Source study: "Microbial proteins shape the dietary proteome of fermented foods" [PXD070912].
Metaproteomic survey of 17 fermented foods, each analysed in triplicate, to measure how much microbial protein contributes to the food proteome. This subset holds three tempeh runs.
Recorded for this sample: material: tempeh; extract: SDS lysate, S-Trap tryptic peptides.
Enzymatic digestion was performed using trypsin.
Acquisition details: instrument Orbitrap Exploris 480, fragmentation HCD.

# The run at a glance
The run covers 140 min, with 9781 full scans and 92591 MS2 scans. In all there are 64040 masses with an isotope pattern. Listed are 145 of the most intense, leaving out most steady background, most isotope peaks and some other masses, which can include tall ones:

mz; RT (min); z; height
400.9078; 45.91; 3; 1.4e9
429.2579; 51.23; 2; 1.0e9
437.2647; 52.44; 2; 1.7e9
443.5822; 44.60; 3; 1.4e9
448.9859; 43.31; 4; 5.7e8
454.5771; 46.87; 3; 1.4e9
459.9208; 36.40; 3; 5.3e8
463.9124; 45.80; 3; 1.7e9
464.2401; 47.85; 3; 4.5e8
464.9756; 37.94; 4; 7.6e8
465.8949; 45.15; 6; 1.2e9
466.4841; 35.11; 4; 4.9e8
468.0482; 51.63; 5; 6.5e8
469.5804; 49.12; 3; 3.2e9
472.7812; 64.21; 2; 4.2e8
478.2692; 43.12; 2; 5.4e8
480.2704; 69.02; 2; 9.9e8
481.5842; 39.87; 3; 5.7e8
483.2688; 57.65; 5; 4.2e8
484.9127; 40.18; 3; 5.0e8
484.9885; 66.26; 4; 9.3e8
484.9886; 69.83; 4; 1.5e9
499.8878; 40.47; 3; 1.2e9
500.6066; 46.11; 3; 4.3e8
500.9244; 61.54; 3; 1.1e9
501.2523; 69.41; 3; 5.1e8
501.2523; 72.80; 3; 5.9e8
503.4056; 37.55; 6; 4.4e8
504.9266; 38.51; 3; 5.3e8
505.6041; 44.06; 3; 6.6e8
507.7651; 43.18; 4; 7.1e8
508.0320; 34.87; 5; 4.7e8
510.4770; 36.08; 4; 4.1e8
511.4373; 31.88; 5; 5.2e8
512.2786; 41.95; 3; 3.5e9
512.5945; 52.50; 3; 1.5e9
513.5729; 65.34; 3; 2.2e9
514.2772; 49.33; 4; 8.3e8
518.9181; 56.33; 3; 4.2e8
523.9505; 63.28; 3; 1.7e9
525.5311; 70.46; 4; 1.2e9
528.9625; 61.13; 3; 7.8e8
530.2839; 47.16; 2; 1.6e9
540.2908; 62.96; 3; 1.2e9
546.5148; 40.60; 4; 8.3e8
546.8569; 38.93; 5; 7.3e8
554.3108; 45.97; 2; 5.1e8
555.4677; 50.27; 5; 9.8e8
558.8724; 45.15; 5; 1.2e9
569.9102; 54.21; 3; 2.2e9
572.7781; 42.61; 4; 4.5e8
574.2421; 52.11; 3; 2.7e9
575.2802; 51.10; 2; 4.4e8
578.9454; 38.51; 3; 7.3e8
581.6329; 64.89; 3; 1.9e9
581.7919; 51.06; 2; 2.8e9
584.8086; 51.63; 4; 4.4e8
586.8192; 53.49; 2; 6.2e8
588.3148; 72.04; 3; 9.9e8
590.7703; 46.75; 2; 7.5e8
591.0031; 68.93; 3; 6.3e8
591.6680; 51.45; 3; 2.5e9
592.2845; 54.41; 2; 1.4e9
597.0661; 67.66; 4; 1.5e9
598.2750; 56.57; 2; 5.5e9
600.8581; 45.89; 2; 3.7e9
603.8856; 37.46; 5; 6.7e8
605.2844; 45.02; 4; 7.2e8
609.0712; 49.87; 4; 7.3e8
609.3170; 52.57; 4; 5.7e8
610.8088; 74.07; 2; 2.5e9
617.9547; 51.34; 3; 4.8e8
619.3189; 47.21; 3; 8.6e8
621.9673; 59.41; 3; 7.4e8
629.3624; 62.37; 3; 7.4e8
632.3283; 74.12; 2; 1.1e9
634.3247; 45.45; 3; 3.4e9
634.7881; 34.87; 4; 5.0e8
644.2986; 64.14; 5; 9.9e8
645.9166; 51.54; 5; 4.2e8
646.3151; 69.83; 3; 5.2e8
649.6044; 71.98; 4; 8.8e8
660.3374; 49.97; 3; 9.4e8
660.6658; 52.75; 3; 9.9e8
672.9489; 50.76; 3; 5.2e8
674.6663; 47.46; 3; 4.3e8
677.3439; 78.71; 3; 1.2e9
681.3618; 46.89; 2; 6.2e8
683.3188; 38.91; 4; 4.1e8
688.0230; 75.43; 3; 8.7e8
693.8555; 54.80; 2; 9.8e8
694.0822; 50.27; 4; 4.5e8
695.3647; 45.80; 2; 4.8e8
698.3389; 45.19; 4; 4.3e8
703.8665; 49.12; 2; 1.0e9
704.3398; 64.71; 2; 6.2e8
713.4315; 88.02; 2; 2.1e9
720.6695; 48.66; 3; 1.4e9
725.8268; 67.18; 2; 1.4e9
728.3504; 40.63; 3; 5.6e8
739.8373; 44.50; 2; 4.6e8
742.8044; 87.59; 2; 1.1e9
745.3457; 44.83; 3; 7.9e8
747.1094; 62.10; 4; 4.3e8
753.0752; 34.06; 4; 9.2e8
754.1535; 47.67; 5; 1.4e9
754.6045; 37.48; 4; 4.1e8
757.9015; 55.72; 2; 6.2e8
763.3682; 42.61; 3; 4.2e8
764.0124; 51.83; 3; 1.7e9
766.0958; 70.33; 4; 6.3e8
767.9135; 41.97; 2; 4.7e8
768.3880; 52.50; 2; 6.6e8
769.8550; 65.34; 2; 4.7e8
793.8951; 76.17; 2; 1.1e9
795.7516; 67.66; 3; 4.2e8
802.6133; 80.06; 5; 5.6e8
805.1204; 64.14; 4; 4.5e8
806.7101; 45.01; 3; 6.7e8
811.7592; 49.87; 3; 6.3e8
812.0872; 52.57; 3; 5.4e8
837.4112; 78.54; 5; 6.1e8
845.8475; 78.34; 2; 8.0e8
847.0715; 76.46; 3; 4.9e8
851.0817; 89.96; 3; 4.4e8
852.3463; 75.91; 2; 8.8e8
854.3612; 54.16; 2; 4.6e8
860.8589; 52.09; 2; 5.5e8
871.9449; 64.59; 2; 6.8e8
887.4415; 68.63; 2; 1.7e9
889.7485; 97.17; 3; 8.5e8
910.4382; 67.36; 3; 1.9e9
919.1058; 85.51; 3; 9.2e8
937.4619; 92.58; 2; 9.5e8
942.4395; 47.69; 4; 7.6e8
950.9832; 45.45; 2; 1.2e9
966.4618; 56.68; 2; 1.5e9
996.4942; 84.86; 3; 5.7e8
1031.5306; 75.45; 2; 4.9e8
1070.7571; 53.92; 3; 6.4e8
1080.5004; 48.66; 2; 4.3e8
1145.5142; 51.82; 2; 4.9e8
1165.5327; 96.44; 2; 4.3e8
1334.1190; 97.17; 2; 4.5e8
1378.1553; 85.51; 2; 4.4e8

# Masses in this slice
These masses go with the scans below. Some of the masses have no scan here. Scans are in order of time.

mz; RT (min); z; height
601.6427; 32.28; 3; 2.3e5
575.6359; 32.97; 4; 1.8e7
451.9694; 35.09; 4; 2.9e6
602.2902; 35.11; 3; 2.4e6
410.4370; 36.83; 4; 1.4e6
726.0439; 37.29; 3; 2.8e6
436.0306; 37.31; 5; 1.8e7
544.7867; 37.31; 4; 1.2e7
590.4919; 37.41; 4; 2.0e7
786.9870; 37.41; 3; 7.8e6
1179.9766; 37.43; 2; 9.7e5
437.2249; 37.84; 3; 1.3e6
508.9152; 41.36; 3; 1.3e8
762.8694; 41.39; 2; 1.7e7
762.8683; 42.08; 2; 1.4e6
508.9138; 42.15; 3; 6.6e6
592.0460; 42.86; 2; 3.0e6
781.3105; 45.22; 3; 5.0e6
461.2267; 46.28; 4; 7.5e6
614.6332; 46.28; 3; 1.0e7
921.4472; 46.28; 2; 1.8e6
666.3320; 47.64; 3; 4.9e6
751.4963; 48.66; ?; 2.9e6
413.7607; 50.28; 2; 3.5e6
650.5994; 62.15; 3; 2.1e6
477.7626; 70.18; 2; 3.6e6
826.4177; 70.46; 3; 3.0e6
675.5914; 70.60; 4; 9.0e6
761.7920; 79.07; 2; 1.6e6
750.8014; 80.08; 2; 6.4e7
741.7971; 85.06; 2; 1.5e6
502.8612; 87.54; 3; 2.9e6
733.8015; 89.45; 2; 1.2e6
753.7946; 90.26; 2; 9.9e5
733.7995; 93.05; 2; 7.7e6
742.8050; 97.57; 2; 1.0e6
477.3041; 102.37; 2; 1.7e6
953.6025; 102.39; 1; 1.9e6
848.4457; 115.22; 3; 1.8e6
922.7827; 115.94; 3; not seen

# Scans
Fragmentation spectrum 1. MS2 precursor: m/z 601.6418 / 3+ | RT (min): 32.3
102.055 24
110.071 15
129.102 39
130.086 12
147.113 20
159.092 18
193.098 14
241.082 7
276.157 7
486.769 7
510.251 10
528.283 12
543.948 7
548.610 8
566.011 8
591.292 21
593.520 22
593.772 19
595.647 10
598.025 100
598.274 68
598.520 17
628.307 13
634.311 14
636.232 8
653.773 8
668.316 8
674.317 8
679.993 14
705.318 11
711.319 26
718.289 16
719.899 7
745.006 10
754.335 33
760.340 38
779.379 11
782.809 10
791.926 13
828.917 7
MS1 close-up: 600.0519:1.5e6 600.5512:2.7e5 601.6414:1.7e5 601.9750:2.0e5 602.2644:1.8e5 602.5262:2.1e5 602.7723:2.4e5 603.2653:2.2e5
Call: GYGSHESAGGRGDKVVVK (confidence 0.90)
Fragment assignments: imm E at 102.055, imm H at 110.071, y1-18 at 129.102, y1-17 at 130.086, y1 at 147.113, a2 at 193.098, y16(3+) at 528.283, parent-18(3+) at 595.647, b7 at 718.289, y14(2+) at 719.899, b16(2+) at 779.379, y16(2+) at 791.926, b17(2+) at 828.917

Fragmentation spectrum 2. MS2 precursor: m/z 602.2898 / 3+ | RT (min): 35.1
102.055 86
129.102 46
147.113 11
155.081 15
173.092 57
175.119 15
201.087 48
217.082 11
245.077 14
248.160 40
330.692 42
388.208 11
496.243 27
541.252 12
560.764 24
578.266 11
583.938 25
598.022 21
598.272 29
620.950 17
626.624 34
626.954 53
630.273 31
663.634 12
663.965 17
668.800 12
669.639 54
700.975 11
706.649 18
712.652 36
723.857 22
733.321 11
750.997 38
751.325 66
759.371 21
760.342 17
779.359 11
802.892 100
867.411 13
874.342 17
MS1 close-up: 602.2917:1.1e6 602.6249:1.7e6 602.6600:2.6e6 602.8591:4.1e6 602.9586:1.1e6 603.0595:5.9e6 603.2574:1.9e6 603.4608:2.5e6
Call: AESAAEKTKEYAYDTK (confidence 0.90)
Fragment assignments: imm E at 102.055, y1-18 at 129.102, y1 at 147.113, a2 at 173.092, b2 at 201.087, y2 at 248.160, y12(2+) at 723.857, y13(2+) at 759.371, y6 at 760.342, b14(2+) at 779.359, y14(2+) at 802.892, y15(2+) at 867.411

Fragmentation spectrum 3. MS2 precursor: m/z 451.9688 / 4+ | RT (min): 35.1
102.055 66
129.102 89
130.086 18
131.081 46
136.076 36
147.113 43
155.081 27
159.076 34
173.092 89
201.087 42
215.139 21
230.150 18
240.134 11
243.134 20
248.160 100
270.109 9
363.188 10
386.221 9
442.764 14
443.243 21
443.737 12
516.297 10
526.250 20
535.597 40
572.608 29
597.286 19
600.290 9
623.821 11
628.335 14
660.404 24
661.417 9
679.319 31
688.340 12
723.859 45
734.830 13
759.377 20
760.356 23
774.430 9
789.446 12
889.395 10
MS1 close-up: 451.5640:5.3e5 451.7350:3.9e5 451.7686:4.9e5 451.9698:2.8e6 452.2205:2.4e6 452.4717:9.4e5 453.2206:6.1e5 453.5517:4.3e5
The same neutral mass as scan 2, at another charge and at about the same time. The peaks in common include that scan's b2, y1, y2, y6, y12(2+) and y13(2+).
Call: AESAAEKTKEYAYDTK (confidence 0.99)
Fragment assignments: imm E at 102.055, y1-18 at 129.102, y1-17 at 130.086, int SA-28 at 131.081, imm Y at 136.076, y1 at 147.113, int SA at 159.076, a2 at 173.092, b2 at 201.087, y2-18 at 230.150, y2 at 248.160, b3-18 at 270.109, y3 at 363.188, y4 at 526.250, y14(3+) at 535.597, y5 at 597.286, y10(2+) at 623.821, y11(2+) at 688.340, y12(2+) at 723.859, y13(2+) at 759.377, y6 at 760.356, y7 at 889.395

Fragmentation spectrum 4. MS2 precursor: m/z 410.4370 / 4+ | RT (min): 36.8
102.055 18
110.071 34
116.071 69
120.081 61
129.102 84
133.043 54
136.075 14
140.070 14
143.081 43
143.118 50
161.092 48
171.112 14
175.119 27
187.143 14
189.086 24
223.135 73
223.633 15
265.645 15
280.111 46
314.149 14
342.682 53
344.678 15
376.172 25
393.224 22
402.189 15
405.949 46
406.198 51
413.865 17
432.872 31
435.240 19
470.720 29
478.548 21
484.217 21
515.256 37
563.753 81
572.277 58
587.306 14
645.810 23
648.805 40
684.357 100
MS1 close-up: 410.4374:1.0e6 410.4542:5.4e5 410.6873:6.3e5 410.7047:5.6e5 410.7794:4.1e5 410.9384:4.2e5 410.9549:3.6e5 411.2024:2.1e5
Call: STC[Carbamidomethyl]FNC[Carbamidomethyl]GKPGHFAR (confidence 0.99)
Fragment assignments: imm H at 110.071, imm F at 120.081, imm C(cam) at 133.043, a2 at 161.092, y1 at 175.119, b2 at 189.086, y4(2+) at 265.645, y6(2+) at 342.682, y3 at 393.224, y8(2+) at 435.240, y12(3+) at 484.217, y9(2+) at 515.256, y10(2+) at 572.277, y5 at 587.306, y11(2+) at 645.810, y6 at 684.357

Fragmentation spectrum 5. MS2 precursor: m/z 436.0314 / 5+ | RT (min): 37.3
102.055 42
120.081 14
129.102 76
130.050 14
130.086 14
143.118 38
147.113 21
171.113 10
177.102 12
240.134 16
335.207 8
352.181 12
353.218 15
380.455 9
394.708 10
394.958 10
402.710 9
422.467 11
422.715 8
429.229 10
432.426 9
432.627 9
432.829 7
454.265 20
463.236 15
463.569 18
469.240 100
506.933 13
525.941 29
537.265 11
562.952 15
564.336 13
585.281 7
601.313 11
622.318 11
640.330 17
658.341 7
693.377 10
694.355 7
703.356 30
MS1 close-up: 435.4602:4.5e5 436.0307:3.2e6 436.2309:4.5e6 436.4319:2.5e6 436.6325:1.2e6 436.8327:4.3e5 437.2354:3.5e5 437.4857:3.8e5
Call: EKLTEGLGFKHDQESTTKK (confidence 0.90)
Fragment assignments: a1 at 102.055, imm F at 120.081, y1-18 at 129.102, y1-17 at 130.086, int GL-28 at 143.118, y1 at 147.113, int GL at 171.113, b2-18 at 240.134, b3-18 at 353.218, y7-17(2+) at 402.710, parent-18(5+) at 432.426, parent-17(5+) at 432.627, parent-17(5+)+i at 432.829, b4-18 at 454.265, y12(3+) at 469.240, y13(3+) at 506.933, y14(3+) at 525.941, y9(2+) at 537.265, y5 at 564.336, b5 at 601.313, y17(3+) at 640.330, b6 at 658.341, y6 at 693.377, y12-18(2+) at 694.355, y12(2+) at 703.356

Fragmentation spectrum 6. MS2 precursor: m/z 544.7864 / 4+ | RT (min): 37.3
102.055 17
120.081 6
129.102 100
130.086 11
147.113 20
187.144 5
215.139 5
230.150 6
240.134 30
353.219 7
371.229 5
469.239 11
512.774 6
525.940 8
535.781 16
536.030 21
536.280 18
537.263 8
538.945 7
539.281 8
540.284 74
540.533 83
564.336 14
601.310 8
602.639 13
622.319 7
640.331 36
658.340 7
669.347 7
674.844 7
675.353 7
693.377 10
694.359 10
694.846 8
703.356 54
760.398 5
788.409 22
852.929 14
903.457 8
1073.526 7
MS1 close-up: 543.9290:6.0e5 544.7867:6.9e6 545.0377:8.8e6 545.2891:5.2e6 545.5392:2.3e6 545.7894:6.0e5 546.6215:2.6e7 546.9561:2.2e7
Same neutral mass as scan 5, in a different charge state and at about the same time. The peaks in common include that scan's y1, y5, y6, y9(2+), y12(2+), y12(3+), y14(3+) and y17(3+).
Call: EKLTEGLGFKHDQESTTKK (confidence 0.99)
Fragment assignments: a1 at 102.055, imm F at 120.081, y1-18 at 129.102, y1-17 at 130.086, y1 at 147.113, int LT-28 at 187.144, int LT at 215.139, a2 at 230.150, b2-18 at 240.134, b3-18 at 353.219, b3 at 371.229, y12(3+) at 469.239, y14(3+) at 525.940, y9(2+) at 537.263, parent-18(4+) at 540.284, parent-17(4+) at 540.533, y5 at 564.336, b5 at 601.310, y16(3+) at 602.639, y17(3+) at 640.331, b6 at 658.340, b12-18(2+) at 669.347, y11(2+) at 674.844, y6 at 693.377, y12-18(2+) at 694.359, y12-17(2+) at 694.846, y12(2+) at 703.356, y14(2+) at 788.409, y15(2+) at 852.929, y16(2+) at 903.457, y9 at 1073.526

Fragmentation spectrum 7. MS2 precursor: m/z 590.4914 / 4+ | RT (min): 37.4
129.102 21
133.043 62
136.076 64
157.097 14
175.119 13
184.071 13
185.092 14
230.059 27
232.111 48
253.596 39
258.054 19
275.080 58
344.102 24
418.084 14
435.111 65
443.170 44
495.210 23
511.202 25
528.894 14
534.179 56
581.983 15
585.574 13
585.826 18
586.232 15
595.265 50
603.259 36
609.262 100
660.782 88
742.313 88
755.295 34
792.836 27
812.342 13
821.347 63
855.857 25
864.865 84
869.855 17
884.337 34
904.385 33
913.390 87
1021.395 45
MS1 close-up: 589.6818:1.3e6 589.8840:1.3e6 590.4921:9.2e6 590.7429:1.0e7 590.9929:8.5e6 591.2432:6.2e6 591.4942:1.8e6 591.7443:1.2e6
Call: C[Carbamidomethyl]NC[Carbamidomethyl]VPSGTYGNKHEC[Carbamidomethyl]PC[Carbamidomethyl]YR (confidence 0.99)
Fragment assignments: a1 at 133.043, imm Y at 136.076, int PS-28 at 157.097, y1 at 175.119, int PS at 185.092, b2-17 at 258.054, b2 at 275.080, b3-17 at 418.084, b3 at 435.111, y11(3+) at 495.210, y7(2+) at 511.202, y12(3+) at 528.894, b4 at 534.179, parent-17(4+) at 586.232, y4 at 595.265, y15(3+) at 609.262, y10(2+) at 660.782, y11(2+) at 742.313, y5 at 755.295, y12(2+) at 792.836, y13-18(2+) at 812.342, y13(2+) at 821.347, y14-18(2+) at 855.857, y14(2+) at 864.865, y6 at 884.337, y15-18(2+) at 904.385, y15(2+) at 913.390, y7 at 1021.395

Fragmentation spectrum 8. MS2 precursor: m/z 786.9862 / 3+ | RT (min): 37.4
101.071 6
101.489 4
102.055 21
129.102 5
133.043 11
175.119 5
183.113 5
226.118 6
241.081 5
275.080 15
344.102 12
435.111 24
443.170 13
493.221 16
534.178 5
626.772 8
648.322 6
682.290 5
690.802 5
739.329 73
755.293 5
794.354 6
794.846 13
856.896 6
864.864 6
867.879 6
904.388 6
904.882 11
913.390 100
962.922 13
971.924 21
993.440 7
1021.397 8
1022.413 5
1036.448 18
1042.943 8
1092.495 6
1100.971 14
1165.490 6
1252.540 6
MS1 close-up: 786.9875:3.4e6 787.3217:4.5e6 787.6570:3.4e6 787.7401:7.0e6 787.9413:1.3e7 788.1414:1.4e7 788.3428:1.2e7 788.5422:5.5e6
The same neutral mass as scan 7, at another charge and at about the same time. Recurring here: that scan's b2, b3, b4, y1, y5, y7, y14(2+) and y15(2+).
Call: C[Carbamidomethyl]NC[Carbamidomethyl]VPSGTYGNKHEC[Carbamidomethyl]PC[Carbamidomethyl]YR (confidence 0.90)
Fragment assignments: imm E at 102.055, a1 at 133.043, y1 at 175.119, b2 at 275.080, b3 at 435.111, b4 at 534.178, y5 at 755.293, y14(2+) at 864.864, y15-18(2+) at 904.388, y15-17(2+) at 904.882, y15(2+) at 913.390, y16(2+) at 962.922, y7 at 1021.397, y17(2+) at 1042.943

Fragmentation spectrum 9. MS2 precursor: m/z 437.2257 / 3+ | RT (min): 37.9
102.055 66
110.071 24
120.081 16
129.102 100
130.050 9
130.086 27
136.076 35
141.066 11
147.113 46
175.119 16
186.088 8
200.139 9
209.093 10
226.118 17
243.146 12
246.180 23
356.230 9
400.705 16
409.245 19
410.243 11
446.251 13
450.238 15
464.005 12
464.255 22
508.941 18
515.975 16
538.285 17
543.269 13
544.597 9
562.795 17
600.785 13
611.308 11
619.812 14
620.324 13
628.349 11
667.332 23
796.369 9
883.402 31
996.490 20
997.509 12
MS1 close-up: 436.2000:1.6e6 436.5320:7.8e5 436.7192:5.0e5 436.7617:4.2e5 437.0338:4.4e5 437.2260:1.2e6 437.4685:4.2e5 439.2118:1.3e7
Call: ANKISEEEYVK (confidence 0.99)
Fragment assignments: imm E at 102.055, y1-18 at 129.102, y1-17 at 130.086, imm Y at 136.076, y1 at 147.113, b2 at 186.088, y2 at 246.180, int NKI at 356.230, y3 at 409.245, b4-17 at 410.243, y4 at 538.285, y9(2+) at 562.795, y10-17(2+) at 611.308, y10(2+) at 619.812, y5 at 667.332, y6 at 796.369, y7 at 883.402, y8 at 996.490

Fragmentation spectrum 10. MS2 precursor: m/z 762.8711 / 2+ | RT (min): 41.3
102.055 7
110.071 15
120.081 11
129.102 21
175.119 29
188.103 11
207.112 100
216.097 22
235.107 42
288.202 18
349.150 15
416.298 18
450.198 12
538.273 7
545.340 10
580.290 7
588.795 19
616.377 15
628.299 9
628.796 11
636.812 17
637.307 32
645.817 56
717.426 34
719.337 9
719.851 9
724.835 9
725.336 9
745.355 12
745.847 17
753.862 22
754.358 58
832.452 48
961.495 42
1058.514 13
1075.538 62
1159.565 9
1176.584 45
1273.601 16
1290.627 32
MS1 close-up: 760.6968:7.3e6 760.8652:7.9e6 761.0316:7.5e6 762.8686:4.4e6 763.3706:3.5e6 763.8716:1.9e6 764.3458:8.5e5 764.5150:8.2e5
Call: SFNTNEDTAEKLR (confidence 0.99)
Fragment assignments: imm E at 102.055, imm F at 120.081, y1 at 175.119, int NT-28 at 188.103, a2 at 207.112, int NT at 216.097, b2 at 235.107, y2 at 288.202, b3 at 349.150, y3 at 416.298, b4 at 450.198, y9(2+) at 538.273, y4 at 545.340, y10(2+) at 588.795, y5 at 616.377, y11-18(2+) at 636.812, y11-17(2+) at 637.307, y11(2+) at 645.817, y6 at 717.426, parent-18(2+) at 753.862, parent-17(2+) at 754.358, y7 at 832.452, y8 at 961.495, y9-17 at 1058.514, y9 at 1075.538, y10-17 at 1159.565, y10 at 1176.584, y11-17 at 1273.601, y11 at 1290.627

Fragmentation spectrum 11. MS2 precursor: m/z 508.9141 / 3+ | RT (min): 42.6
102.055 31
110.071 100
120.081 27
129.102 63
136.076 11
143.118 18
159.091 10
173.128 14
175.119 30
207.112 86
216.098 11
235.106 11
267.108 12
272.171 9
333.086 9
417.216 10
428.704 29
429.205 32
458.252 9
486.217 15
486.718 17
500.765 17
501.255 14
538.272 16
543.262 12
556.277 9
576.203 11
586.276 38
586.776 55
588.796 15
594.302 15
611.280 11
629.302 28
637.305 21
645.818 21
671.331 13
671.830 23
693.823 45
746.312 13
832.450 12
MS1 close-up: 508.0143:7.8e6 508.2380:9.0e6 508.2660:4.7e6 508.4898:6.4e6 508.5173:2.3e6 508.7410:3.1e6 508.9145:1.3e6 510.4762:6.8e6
The same neutral mass as scan 10, in a different charge state. Shared peaks include that scan's b2, y1, y7, y9(2+), y10(2+) and y11(2+).
Call: SFNTNEDTAEKLR (confidence 0.85)
Fragment assignments: imm E at 102.055, imm F at 120.081, y1 at 175.119, a2 at 207.112, b2 at 235.106, y9(2+) at 538.272, y10(2+) at 588.796, y11-17(2+) at 637.305, y11(2+) at 645.818, y7 at 832.450

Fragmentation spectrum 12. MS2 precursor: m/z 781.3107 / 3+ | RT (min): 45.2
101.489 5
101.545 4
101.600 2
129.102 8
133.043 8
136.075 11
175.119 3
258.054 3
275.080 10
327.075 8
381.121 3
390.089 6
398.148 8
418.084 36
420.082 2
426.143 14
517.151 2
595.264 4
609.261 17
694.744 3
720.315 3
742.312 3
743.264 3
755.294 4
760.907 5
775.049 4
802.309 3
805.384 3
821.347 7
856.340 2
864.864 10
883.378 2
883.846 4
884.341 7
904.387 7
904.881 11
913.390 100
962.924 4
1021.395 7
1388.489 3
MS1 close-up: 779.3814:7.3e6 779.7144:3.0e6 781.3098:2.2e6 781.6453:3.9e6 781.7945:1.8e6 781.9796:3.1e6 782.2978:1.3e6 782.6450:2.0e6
Compared with scan 7, this peptide measures about 17.03 Da lighter. The peaks in common include that scan's y4, y5, y6, y7, y11(2+), y13(2+), y14(2+) and y15(2+). Moved by the same mass: that scan's b2 to 258.054, b3 to 418.084, b4 to 517.151.
Call: C[Carbamidomethyl]N[Ammonia-loss]C[Carbamidomethyl]VPSGTYGNKHEC[Carbamidomethyl]PC[Carbamidomethyl]YR (confidence 0.75)
Fragment assignments: a1 at 133.043, imm Y at 136.075, y1 at 175.119, b2 at 258.054, a3 at 390.089, b3 at 418.084, b4 at 517.151, y4 at 595.264, y11(2+) at 742.312, y5 at 755.294, y13(2+) at 821.347, y14(2+) at 864.864, y6 at 884.341, y15-18(2+) at 904.387, y15-17(2+) at 904.881, y15(2+) at 913.390, y16(2+) at 962.924, y7 at 1021.395

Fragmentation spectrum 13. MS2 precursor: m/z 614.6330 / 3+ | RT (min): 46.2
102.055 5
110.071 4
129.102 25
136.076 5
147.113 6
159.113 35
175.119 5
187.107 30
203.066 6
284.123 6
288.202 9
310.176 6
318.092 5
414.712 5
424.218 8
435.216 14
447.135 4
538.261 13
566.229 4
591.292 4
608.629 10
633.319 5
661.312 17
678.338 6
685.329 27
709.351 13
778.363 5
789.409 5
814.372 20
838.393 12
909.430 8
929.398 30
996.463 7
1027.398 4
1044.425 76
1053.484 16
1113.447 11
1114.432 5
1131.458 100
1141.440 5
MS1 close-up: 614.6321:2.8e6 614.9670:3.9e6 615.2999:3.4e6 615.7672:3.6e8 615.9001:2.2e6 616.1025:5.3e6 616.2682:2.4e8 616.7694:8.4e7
Call: RFMPEKGSAEYEELR (confidence 0.99)
Fragment assignments: imm E at 102.055, imm Y at 136.076, y1 at 175.119, y2 at 288.202, b7-18(2+) at 414.712, b3 at 435.216, y10(2+) at 591.292, parent-18(3+) at 608.629, a5 at 633.319, b5 at 661.312, y5 at 709.351, b6 at 789.409, y6 at 838.393, y7 at 909.430, y8 at 996.463, y9 at 1053.484

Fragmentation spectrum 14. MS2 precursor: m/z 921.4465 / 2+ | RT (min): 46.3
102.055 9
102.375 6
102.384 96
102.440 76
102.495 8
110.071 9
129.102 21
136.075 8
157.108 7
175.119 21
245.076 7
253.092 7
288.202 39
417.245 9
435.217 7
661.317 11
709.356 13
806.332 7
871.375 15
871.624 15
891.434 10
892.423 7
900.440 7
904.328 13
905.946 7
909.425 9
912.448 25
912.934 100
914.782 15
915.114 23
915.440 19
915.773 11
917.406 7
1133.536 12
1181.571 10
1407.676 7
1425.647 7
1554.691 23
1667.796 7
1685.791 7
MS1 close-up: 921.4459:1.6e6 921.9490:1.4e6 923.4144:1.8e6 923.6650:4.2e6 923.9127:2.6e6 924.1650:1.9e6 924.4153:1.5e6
The same neutral mass as scan 13, in a different charge state and at about the same time. The peaks in common include that scan's b3, b5, y1, y2, y5 and y7.
Call: RFMPEKGSAEYEELR (confidence 0.99)
Fragment assignments: imm E at 102.055, imm Y at 136.075, y1-18 at 157.108, y1 at 175.119, y2 at 288.202, y3 at 417.245, b3 at 435.217, b5 at 661.317, y5 at 709.356, y7-18 at 891.434, y7 at 909.425, parent-18(2+) at 912.448, parent-17(2+) at 912.934, b8-18 at 915.440, b10 at 1133.536, y10 at 1181.571, y12 at 1407.676, b12 at 1425.647, b13 at 1554.691, b14 at 1667.796, y14 at 1685.791

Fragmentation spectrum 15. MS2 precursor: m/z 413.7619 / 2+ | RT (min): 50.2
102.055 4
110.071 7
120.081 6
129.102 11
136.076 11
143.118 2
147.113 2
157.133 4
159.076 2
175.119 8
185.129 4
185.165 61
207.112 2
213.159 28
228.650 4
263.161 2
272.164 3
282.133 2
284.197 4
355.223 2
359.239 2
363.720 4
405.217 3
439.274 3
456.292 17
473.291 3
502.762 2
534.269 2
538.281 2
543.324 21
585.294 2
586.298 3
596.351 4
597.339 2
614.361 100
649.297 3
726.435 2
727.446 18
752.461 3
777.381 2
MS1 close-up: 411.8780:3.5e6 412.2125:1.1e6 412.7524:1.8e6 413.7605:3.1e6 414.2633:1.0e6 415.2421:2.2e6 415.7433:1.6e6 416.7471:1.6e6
Call: VIAASPLR (confidence 0.80); VIASAPLR (confidence 0.15)
These differ by one swap of neighbours.
Fragment assignments for the leading candidate: int IA-28 at 157.133, int AS at 159.076, y1 at 175.119, int IA at 185.129, a2 at 185.165, b2 at 213.159, y5-18(2+) at 263.161, y5(2+) at 272.164, b3 at 284.197, y7-18(2+) at 355.223, y5 at 543.324, y6-18 at 596.351, y6-17 at 597.339, y6 at 614.361, y7 at 727.446

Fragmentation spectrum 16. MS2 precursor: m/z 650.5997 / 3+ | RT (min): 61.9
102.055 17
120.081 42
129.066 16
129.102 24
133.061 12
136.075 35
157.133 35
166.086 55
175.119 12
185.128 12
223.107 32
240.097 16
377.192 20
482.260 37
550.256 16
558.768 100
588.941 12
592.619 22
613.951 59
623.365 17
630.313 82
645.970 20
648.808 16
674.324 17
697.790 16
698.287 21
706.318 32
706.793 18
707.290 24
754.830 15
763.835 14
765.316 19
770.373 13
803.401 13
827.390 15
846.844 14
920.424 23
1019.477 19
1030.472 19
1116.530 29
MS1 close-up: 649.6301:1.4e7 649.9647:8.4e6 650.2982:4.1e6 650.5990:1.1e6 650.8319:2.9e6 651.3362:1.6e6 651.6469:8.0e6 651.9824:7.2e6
Call: EQYSC[Carbamidomethyl]DHPPASWDW[Oxidation]R (confidence 0.40)
Fragment assignments: a1 at 102.055, imm Y at 136.075, y1 at 175.119, b2-18 at 240.097, y2 at 377.192, y12(2+) at 765.316, y13(2+) at 846.844, y8 at 1030.472

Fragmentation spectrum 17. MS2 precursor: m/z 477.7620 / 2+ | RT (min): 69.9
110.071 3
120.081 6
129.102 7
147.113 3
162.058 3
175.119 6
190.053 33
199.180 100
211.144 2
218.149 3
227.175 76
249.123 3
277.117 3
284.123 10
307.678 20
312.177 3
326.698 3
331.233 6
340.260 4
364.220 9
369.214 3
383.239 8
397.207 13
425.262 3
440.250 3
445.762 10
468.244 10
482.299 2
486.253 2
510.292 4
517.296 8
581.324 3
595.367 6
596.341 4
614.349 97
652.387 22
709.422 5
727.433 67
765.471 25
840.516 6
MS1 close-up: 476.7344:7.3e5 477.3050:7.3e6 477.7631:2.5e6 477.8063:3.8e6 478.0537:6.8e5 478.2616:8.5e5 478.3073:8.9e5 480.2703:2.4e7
Call: [Acetyl]-M[Oxidation]LGGLLHR (confidence 0.99)
Fragment assignments: imm H at 110.071, a1 at 162.058, y1 at 175.119, b1 at 190.053, y2 at 312.177, y6(2+) at 326.698, y7(2+) at 383.239, y3 at 425.262, parent-64(2+) at 445.762, y5 at 595.367, y6 at 652.387, y7 at 765.471

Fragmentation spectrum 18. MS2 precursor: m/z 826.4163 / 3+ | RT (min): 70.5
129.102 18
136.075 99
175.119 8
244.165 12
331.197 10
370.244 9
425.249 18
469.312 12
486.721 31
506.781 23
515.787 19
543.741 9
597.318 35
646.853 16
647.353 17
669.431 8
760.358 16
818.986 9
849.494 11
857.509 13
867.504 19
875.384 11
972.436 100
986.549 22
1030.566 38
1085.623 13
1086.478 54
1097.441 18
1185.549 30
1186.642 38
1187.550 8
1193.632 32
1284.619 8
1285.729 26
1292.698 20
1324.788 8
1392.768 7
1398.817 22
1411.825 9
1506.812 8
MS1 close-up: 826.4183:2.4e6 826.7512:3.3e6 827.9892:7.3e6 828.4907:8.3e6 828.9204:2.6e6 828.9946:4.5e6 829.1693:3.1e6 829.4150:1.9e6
Call: ALRVPAGTTYYVVNPDNDENLR (confidence 0.90)
Fragment assignments: imm Y at 136.075, y1 at 175.119, b9-18(2+) at 425.249, y8(2+) at 486.721, b10-18(2+) at 506.781, b10(2+) at 515.787, y9(2+) at 543.741, b11(2+) at 597.318, b12(2+) at 646.853, b12(2+)+i at 647.353, y6 at 760.358, b9-18 at 849.494, b9 at 867.504, y7 at 875.384, y8 at 972.436, b10 at 1030.566, y9 at 1086.478, y10 at 1185.549, b11 at 1193.632, y11 at 1284.619, b12 at 1292.698

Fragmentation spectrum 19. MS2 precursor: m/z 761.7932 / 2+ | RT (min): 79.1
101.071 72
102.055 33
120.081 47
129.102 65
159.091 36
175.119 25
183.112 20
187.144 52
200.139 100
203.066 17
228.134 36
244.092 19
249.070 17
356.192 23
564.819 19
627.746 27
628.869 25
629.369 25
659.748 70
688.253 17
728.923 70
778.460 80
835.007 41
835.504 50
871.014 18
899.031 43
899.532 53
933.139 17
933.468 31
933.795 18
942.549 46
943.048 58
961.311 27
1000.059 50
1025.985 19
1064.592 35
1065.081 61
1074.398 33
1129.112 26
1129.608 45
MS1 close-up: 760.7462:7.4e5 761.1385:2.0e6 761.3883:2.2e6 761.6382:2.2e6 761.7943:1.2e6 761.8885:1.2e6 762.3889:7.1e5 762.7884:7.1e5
Call: FGPM[Oxidation]IQC[Carbamidomethyl]DLSSDD, carrying a sodium ion in place of a proton (+21.982 Da) at an undetermined site (confidence 0.35)
Fragment assignments: imm Q at 101.071, imm F at 120.081, y2 at 249.070, y8 at 961.311, y9 at 1074.398

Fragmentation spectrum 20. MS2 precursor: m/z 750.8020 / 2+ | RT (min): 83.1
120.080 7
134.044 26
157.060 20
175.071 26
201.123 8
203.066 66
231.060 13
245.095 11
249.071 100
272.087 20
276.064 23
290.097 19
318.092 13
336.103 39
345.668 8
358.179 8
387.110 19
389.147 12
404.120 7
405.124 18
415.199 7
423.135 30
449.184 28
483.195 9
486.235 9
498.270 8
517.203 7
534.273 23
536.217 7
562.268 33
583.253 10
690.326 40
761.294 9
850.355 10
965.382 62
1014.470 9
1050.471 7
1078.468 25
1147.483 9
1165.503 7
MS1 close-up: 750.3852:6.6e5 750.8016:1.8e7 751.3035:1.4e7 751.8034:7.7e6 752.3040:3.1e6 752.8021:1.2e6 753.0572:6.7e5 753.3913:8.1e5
Call: FGPM[Oxidation]IQC[Carbamidomethyl]DLSSDD (confidence 0.99)
Fragment assignments: imm F at 120.080, y1 at 134.044, int SS-18 at 157.060, int SS at 175.071, int LS at 201.123, int SD at 203.066, y2-18 at 231.060, int PM[Oxidation] at 245.095, y2 at 249.071, int SSD-18 at 272.087, int C[Carbamidomethyl]D at 276.064, int SSD at 290.097, y3-18 at 318.092, y3 at 336.103, int PM[Oxidation]I at 358.179, int C[Carbamidomethyl]DL at 389.147, int QC[Carbamidomethyl]D at 404.120, y4-18 at 405.124, int GPM[Oxidation]I at 415.199, y4 at 423.135, b4 at 449.184, int PM[Oxidation]IQ at 486.235, b5-64 at 498.270, int IQC[Carbamidomethyl]D at 517.203, a5 at 534.273, y5 at 536.217, b5 at 562.268, b6 at 690.326, int PM[Oxidation]IQC[Carbamidomethyl]D at 761.294, b7 at 850.355, b8 at 965.382, b9-64 at 1014.470, a9 at 1050.471, b9 at 1078.468, b10-18 at 1147.483, b10 at 1165.503

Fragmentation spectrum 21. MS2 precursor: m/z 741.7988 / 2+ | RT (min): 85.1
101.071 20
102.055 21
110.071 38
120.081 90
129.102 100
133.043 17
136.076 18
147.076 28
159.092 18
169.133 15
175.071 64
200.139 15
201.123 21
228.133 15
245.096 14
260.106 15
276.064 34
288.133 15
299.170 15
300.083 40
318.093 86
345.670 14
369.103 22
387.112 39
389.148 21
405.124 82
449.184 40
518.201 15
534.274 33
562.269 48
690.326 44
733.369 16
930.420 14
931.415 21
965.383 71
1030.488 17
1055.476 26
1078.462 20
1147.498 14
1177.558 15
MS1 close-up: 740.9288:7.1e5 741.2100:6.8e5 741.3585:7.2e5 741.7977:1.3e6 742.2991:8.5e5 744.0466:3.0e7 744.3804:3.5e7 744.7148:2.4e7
Call: FGPM[Oxidation]IQC[Carbamidomethyl]DLSS[Dehydrated]DD (confidence 0.45); FGPM[Oxidation]IQC[Carbamidomethyl]DLSSDD[Dehydrated] (confidence 0.20); FGPM[Oxidation]IQC[Carbamidomethyl]DLSSD[Dehydrated]D (confidence 0.20)
Too few site-determining ions to place the modification firmly.
Fragment assignments for the leading candidate: imm Q at 101.071, imm F at 120.081, imm C(cam) at 133.043, int LS at 201.123, int PM[Oxidation] at 245.096, int C[Carbamidomethyl]D at 276.064, y3-18 at 300.083, y3 at 318.093, y4-18 at 387.112, int C[Carbamidomethyl]DL at 389.148, y4 at 405.124, b4 at 449.184, a5 at 534.274, b5 at 562.269, b6 at 690.326, b8 at 965.383, b9 at 1078.462, b10-18 at 1147.498

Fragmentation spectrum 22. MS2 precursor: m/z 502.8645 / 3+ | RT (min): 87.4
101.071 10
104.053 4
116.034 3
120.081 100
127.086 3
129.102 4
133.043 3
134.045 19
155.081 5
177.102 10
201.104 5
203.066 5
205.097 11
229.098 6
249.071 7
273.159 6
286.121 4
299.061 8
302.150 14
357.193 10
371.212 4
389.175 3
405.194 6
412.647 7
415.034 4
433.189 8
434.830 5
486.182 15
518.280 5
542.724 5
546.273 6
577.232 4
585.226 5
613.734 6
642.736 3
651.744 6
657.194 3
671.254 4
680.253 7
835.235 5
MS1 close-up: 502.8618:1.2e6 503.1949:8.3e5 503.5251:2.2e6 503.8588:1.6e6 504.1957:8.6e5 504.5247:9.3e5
Call: FGPMIQC[Carbamidomethyl]DLSSDD plus a sodium ion in place of a proton (+21.982 Da), site not determined (confidence 0.90)
Fragment assignments: imm Q at 101.071, imm M at 104.053, y1-18 at 116.034, imm F at 120.081, int GP-28 at 127.086, imm C(cam) at 133.043, y1 at 134.045, int GP at 155.081, a2 at 177.102, int PM-28 at 201.104, int SD at 203.066, b2 at 205.097, int PM at 229.098, y2 at 249.071, int GPM at 286.121, b3 at 302.150, a4 at 405.194, b4 at 433.189, a5 at 518.280, b5 at 546.273

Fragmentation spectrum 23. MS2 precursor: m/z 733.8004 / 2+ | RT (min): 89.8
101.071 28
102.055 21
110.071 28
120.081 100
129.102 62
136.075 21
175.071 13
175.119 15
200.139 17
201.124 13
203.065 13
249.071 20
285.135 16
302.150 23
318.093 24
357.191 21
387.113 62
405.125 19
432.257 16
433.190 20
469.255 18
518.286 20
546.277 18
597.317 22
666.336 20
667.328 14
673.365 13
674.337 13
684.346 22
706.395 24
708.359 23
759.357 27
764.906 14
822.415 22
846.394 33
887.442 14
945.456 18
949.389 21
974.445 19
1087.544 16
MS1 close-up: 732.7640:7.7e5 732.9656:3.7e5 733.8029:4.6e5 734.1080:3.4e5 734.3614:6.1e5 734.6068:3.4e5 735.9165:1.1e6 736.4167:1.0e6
Compared with scan 22, the neutral mass is about 39.99 Da lighter. Recurring here: that scan's b3, b4, b5 and y2.
Call: FGPMIQC[Carbamidomethyl]DLSS[Dehydrated]DD (confidence 0.70); FGPMIQC[Carbamidomethyl]DLS[Dehydrated]SDD (confidence 0.15)
Too few site-determining ions to place the modification firmly.
Fragment assignments for the leading candidate: imm Q at 101.071, imm F at 120.081, y2 at 249.071, b3 at 302.150, y3 at 318.093, y4-18 at 387.113, y4 at 405.125, b4 at 433.190, b5 at 546.277, b6 at 674.337, b8 at 949.389

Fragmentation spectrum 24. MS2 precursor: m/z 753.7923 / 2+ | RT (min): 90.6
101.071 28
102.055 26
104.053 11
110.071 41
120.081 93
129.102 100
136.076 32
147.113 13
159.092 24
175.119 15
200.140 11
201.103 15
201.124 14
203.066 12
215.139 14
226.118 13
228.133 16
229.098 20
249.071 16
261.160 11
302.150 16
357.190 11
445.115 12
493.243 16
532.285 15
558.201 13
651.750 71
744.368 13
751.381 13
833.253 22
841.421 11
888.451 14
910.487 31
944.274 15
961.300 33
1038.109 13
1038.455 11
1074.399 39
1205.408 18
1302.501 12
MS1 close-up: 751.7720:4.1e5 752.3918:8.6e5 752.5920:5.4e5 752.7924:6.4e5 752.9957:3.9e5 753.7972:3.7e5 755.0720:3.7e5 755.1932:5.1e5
Call: unidentified

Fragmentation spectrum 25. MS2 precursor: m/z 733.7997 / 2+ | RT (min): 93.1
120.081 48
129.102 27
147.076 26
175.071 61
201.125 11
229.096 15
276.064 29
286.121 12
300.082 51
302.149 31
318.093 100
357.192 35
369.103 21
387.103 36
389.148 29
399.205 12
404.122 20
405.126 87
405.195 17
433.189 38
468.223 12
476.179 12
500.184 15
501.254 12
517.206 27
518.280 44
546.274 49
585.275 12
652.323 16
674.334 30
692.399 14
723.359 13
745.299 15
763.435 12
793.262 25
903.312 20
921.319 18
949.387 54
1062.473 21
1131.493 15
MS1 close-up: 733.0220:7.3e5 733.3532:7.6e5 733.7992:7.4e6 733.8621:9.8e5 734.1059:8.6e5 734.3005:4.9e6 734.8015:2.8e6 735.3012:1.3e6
Call: FGPMIQC[Carbamidomethyl]DLSS[Dehydrated]DD (confidence 0.45); FGPMIQC[Carbamidomethyl]DLSSDD[Dehydrated] (confidence 0.20); FGPMIQC[Carbamidomethyl]DLSSD[Dehydrated]D (confidence 0.20)
Too few site-determining ions to place the modification firmly.
Fragment assignments for the leading candidate: imm F at 120.081, int LS at 201.125, int C[Carbamidomethyl]D at 276.064, int GPM at 286.121, y3-18 at 300.082, b3 at 302.149, y3 at 318.093, int C[Carbamidomethyl]DL at 389.148, int GPMI at 399.205, int QC[Carbamidomethyl]D at 404.122, y4 at 405.126, a4 at 405.195, b4 at 433.189, int C[Carbamidomethyl]DLS at 476.179, int IQC[Carbamidomethyl]D at 517.206, a5 at 518.280, b5 at 546.274, b6 at 674.334, int PMIQC[Carbamidomethyl]D at 745.299, y7 at 793.262, y8-18 at 903.312, y8 at 921.319, b8 at 949.387, b9 at 1062.473, b10-18 at 1131.493

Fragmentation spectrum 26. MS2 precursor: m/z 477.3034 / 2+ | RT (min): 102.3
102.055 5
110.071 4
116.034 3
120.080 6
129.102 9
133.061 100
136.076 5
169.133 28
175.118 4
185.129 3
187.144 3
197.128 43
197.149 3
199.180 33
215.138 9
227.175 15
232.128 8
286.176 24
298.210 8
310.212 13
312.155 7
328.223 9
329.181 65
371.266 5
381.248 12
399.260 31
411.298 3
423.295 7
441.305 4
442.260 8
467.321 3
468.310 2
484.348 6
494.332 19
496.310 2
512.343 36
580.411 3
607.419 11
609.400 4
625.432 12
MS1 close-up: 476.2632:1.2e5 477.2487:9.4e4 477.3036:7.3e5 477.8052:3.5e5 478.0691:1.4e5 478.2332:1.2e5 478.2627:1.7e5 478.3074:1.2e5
Call: LITLAIPVN (confidence 0.99)
Fragment assignments: y1-17 at 116.034, y1 at 133.061, int PV-28 at 169.133, int LA at 185.129, int IT-28 at 187.144, int PV at 197.128, a2 at 199.180, int IT at 215.138, b2 at 227.175, y2 at 232.128, int TLA at 286.176, int LAI at 298.210, b3-18 at 310.212, y3-17 at 312.155, b3 at 328.223, y3 at 329.181, int AIPV at 381.248, int ITLA at 399.260, b4-18 at 423.295, b4 at 441.305, y4 at 442.260, a5 at 484.348, b5-18 at 494.332, b5 at 512.343, b6-18 at 607.419, b6 at 625.432

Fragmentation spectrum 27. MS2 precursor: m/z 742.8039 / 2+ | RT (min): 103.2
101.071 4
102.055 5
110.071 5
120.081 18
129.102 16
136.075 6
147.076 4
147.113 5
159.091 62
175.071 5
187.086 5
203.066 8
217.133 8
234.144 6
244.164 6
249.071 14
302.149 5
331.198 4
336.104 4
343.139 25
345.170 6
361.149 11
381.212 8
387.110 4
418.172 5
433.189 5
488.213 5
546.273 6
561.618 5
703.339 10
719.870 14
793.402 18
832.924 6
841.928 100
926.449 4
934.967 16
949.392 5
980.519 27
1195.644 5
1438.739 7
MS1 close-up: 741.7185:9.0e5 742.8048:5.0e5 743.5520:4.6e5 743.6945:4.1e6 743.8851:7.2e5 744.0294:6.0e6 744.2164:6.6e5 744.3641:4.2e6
Relative to scan 20, this peptide measures about 16.00 Da lighter. Recurring here: that scan's y2 and y3. Shifted by that mass: that scan's b4 to 433.189, b5 to 546.273, b8 to 949.392.
Call: FGPMIQC[Carbamidomethyl]DLSSDD (confidence 0.90)
Fragment assignments: imm Q at 101.071, imm F at 120.081, b2-18 at 187.086, y2 at 249.071, b3 at 302.149, y3 at 336.104, b4 at 433.189, b5 at 546.273, b8 at 949.392
Likely interfering peptide: SSWWPFGGESKPQFNIFSK, 3+, precursor 743.69. Ions: y1 at 147.113, b2 at 175.071, y2 at 234.144, b3 at 361.149, y3 at 381.212, y8 at 980.519, y10 at 1195.644, y13 at 1438.739

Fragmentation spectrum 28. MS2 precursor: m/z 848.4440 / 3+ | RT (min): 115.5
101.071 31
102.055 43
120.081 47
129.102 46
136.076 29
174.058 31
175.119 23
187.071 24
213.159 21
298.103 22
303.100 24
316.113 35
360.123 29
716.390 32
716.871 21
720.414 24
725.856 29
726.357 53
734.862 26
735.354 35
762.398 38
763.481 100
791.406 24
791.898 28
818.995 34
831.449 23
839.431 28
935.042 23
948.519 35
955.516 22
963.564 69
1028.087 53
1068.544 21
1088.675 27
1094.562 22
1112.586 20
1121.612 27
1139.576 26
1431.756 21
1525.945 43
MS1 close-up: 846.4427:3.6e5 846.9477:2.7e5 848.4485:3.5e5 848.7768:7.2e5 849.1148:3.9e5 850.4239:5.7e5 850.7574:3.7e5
Call: [Acetyl]-MEGEEGSQQPQLVLADKLFLLR (confidence 0.90)
Fragment assignments: imm Q at 101.071, imm E at 102.055, imm F at 120.081, b1 at 174.058, y1 at 175.119, int EG at 187.071, int LV at 213.159, int EGE-18 at 298.103, b2 at 303.100, int EGE at 316.113, b3 at 360.123, y13(2+) at 763.481, y14-17(2+) at 818.995, y16(2+) at 935.042, y17(2+) at 963.564, y18(2+) at 1028.087, y9 at 1088.675, y20-17(2+) at 1112.586, y13 at 1525.945

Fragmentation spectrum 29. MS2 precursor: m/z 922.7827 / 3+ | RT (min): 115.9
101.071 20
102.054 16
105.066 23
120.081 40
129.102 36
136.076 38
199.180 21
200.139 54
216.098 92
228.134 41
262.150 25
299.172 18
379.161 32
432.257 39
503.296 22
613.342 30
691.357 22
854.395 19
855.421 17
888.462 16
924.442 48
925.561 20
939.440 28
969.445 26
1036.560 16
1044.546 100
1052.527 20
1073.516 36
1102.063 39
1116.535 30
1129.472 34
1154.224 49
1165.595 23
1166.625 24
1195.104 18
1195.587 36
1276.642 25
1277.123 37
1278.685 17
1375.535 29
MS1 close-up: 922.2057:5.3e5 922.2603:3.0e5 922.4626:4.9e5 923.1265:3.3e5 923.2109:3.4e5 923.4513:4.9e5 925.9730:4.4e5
Call: ILPEGIGEVQEIIDMC[Carbamidomethyl]DYC[Carbamidomethyl]VGLSR (confidence 0.90)
Fragment assignments: imm Q at 101.071, imm E at 102.054, imm Y at 136.076, a2 at 199.180, int GIG at 228.134, y2 at 262.150, y4 at 432.257, y6 at 691.357, y8 at 969.445, b10 at 1036.560, y9 at 1129.472, b11 at 1165.595, b12 at 1278.685, y11 at 1375.535

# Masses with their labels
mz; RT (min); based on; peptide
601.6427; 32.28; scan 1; GYGSHESAGGRGDKVVVK
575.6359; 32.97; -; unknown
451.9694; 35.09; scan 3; AESAAEKTKEYAYDTK
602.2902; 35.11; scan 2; AESAAEKTKEYAYDTK
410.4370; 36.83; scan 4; STC[Carbamidomethyl]FNC[Carbamidomethyl]GKPGHFAR
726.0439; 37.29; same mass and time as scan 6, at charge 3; EKLTEGLGFKHDQESTTKK
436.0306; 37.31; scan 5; EKLTEGLGFKHDQESTTKK
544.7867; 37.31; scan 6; EKLTEGLGFKHDQESTTKK
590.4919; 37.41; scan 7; C[Carbamidomethyl]NC[Carbamidomethyl]VPSGTYGNKHEC[Carbamidomethyl]PC[Carbamidomethyl]YR
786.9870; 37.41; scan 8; C[Carbamidomethyl]NC[Carbamidomethyl]VPSGTYGNKHEC[Carbamidomethyl]PC[Carbamidomethyl]YR
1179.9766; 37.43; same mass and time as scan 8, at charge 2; C[Carbamidomethyl]NC[Carbamidomethyl]VPSGTYGNKHEC[Carbamidomethyl]PC[Carbamidomethyl]YR
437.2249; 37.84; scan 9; ANKISEEEYVK
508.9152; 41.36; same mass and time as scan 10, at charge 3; SFNTNEDTAEKLR
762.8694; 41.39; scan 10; SFNTNEDTAEKLR
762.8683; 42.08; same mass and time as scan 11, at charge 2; SFNTNEDTAEKLR
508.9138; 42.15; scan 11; SFNTNEDTAEKLR
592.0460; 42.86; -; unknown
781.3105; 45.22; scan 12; C[Carbamidomethyl]N[Ammonia-loss]C[Carbamidomethyl]VPSGTYGNKHEC[Carbamidomethyl]PC[Carbamidomethyl]YR (uncertain)
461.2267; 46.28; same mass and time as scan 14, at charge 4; RFMPEKGSAEYEELR
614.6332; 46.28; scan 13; RFMPEKGSAEYEELR
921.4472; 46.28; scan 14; RFMPEKGSAEYEELR
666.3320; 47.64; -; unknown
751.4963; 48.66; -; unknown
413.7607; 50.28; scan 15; VIAASPLR (uncertain)
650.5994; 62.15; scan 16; EQYSC[Carbamidomethyl]DHPPASWDW[Oxidation]R (only a guess)
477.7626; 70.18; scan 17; [Acetyl]-M[Oxidation]LGGLLHR
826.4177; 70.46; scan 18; ALRVPAGTTYYVVNPDNDENLR
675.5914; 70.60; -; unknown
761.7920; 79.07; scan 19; FGPM[Oxidation]IQC[Carbamidomethyl]DLSSDD, carrying a sodium ion in place of a proton (+21.982 Da) at an undetermined site (only a guess)
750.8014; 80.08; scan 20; FGPM[Oxidation]IQC[Carbamidomethyl]DLSSDD
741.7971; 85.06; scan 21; FGPM[Oxidation]IQC[Carbamidomethyl]DLSS[Dehydrated]DD (site uncertain)
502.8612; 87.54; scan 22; FGPMIQC[Carbamidomethyl]DLSSDD with a sodium ion in place of a proton (+21.982 Da); the site is not settled
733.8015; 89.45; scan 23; FGPMIQC[Carbamidomethyl]DLSS[Dehydrated]DD (site uncertain)
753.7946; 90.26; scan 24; unknown
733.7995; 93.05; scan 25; FGPMIQC[Carbamidomethyl]DLSS[Dehydrated]DD (site uncertain)
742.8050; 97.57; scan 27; FGPMIQC[Carbamidomethyl]DLSSDD
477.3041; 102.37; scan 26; LITLAIPVN
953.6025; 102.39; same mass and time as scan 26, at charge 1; LITLAIPVN
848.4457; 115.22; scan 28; [Acetyl]-MEGEEGSQQPQLVLADKLFLLR
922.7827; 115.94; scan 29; ILPEGIGEVQEIIDMC[Carbamidomethyl]DYC[Carbamidomethyl]VGLSR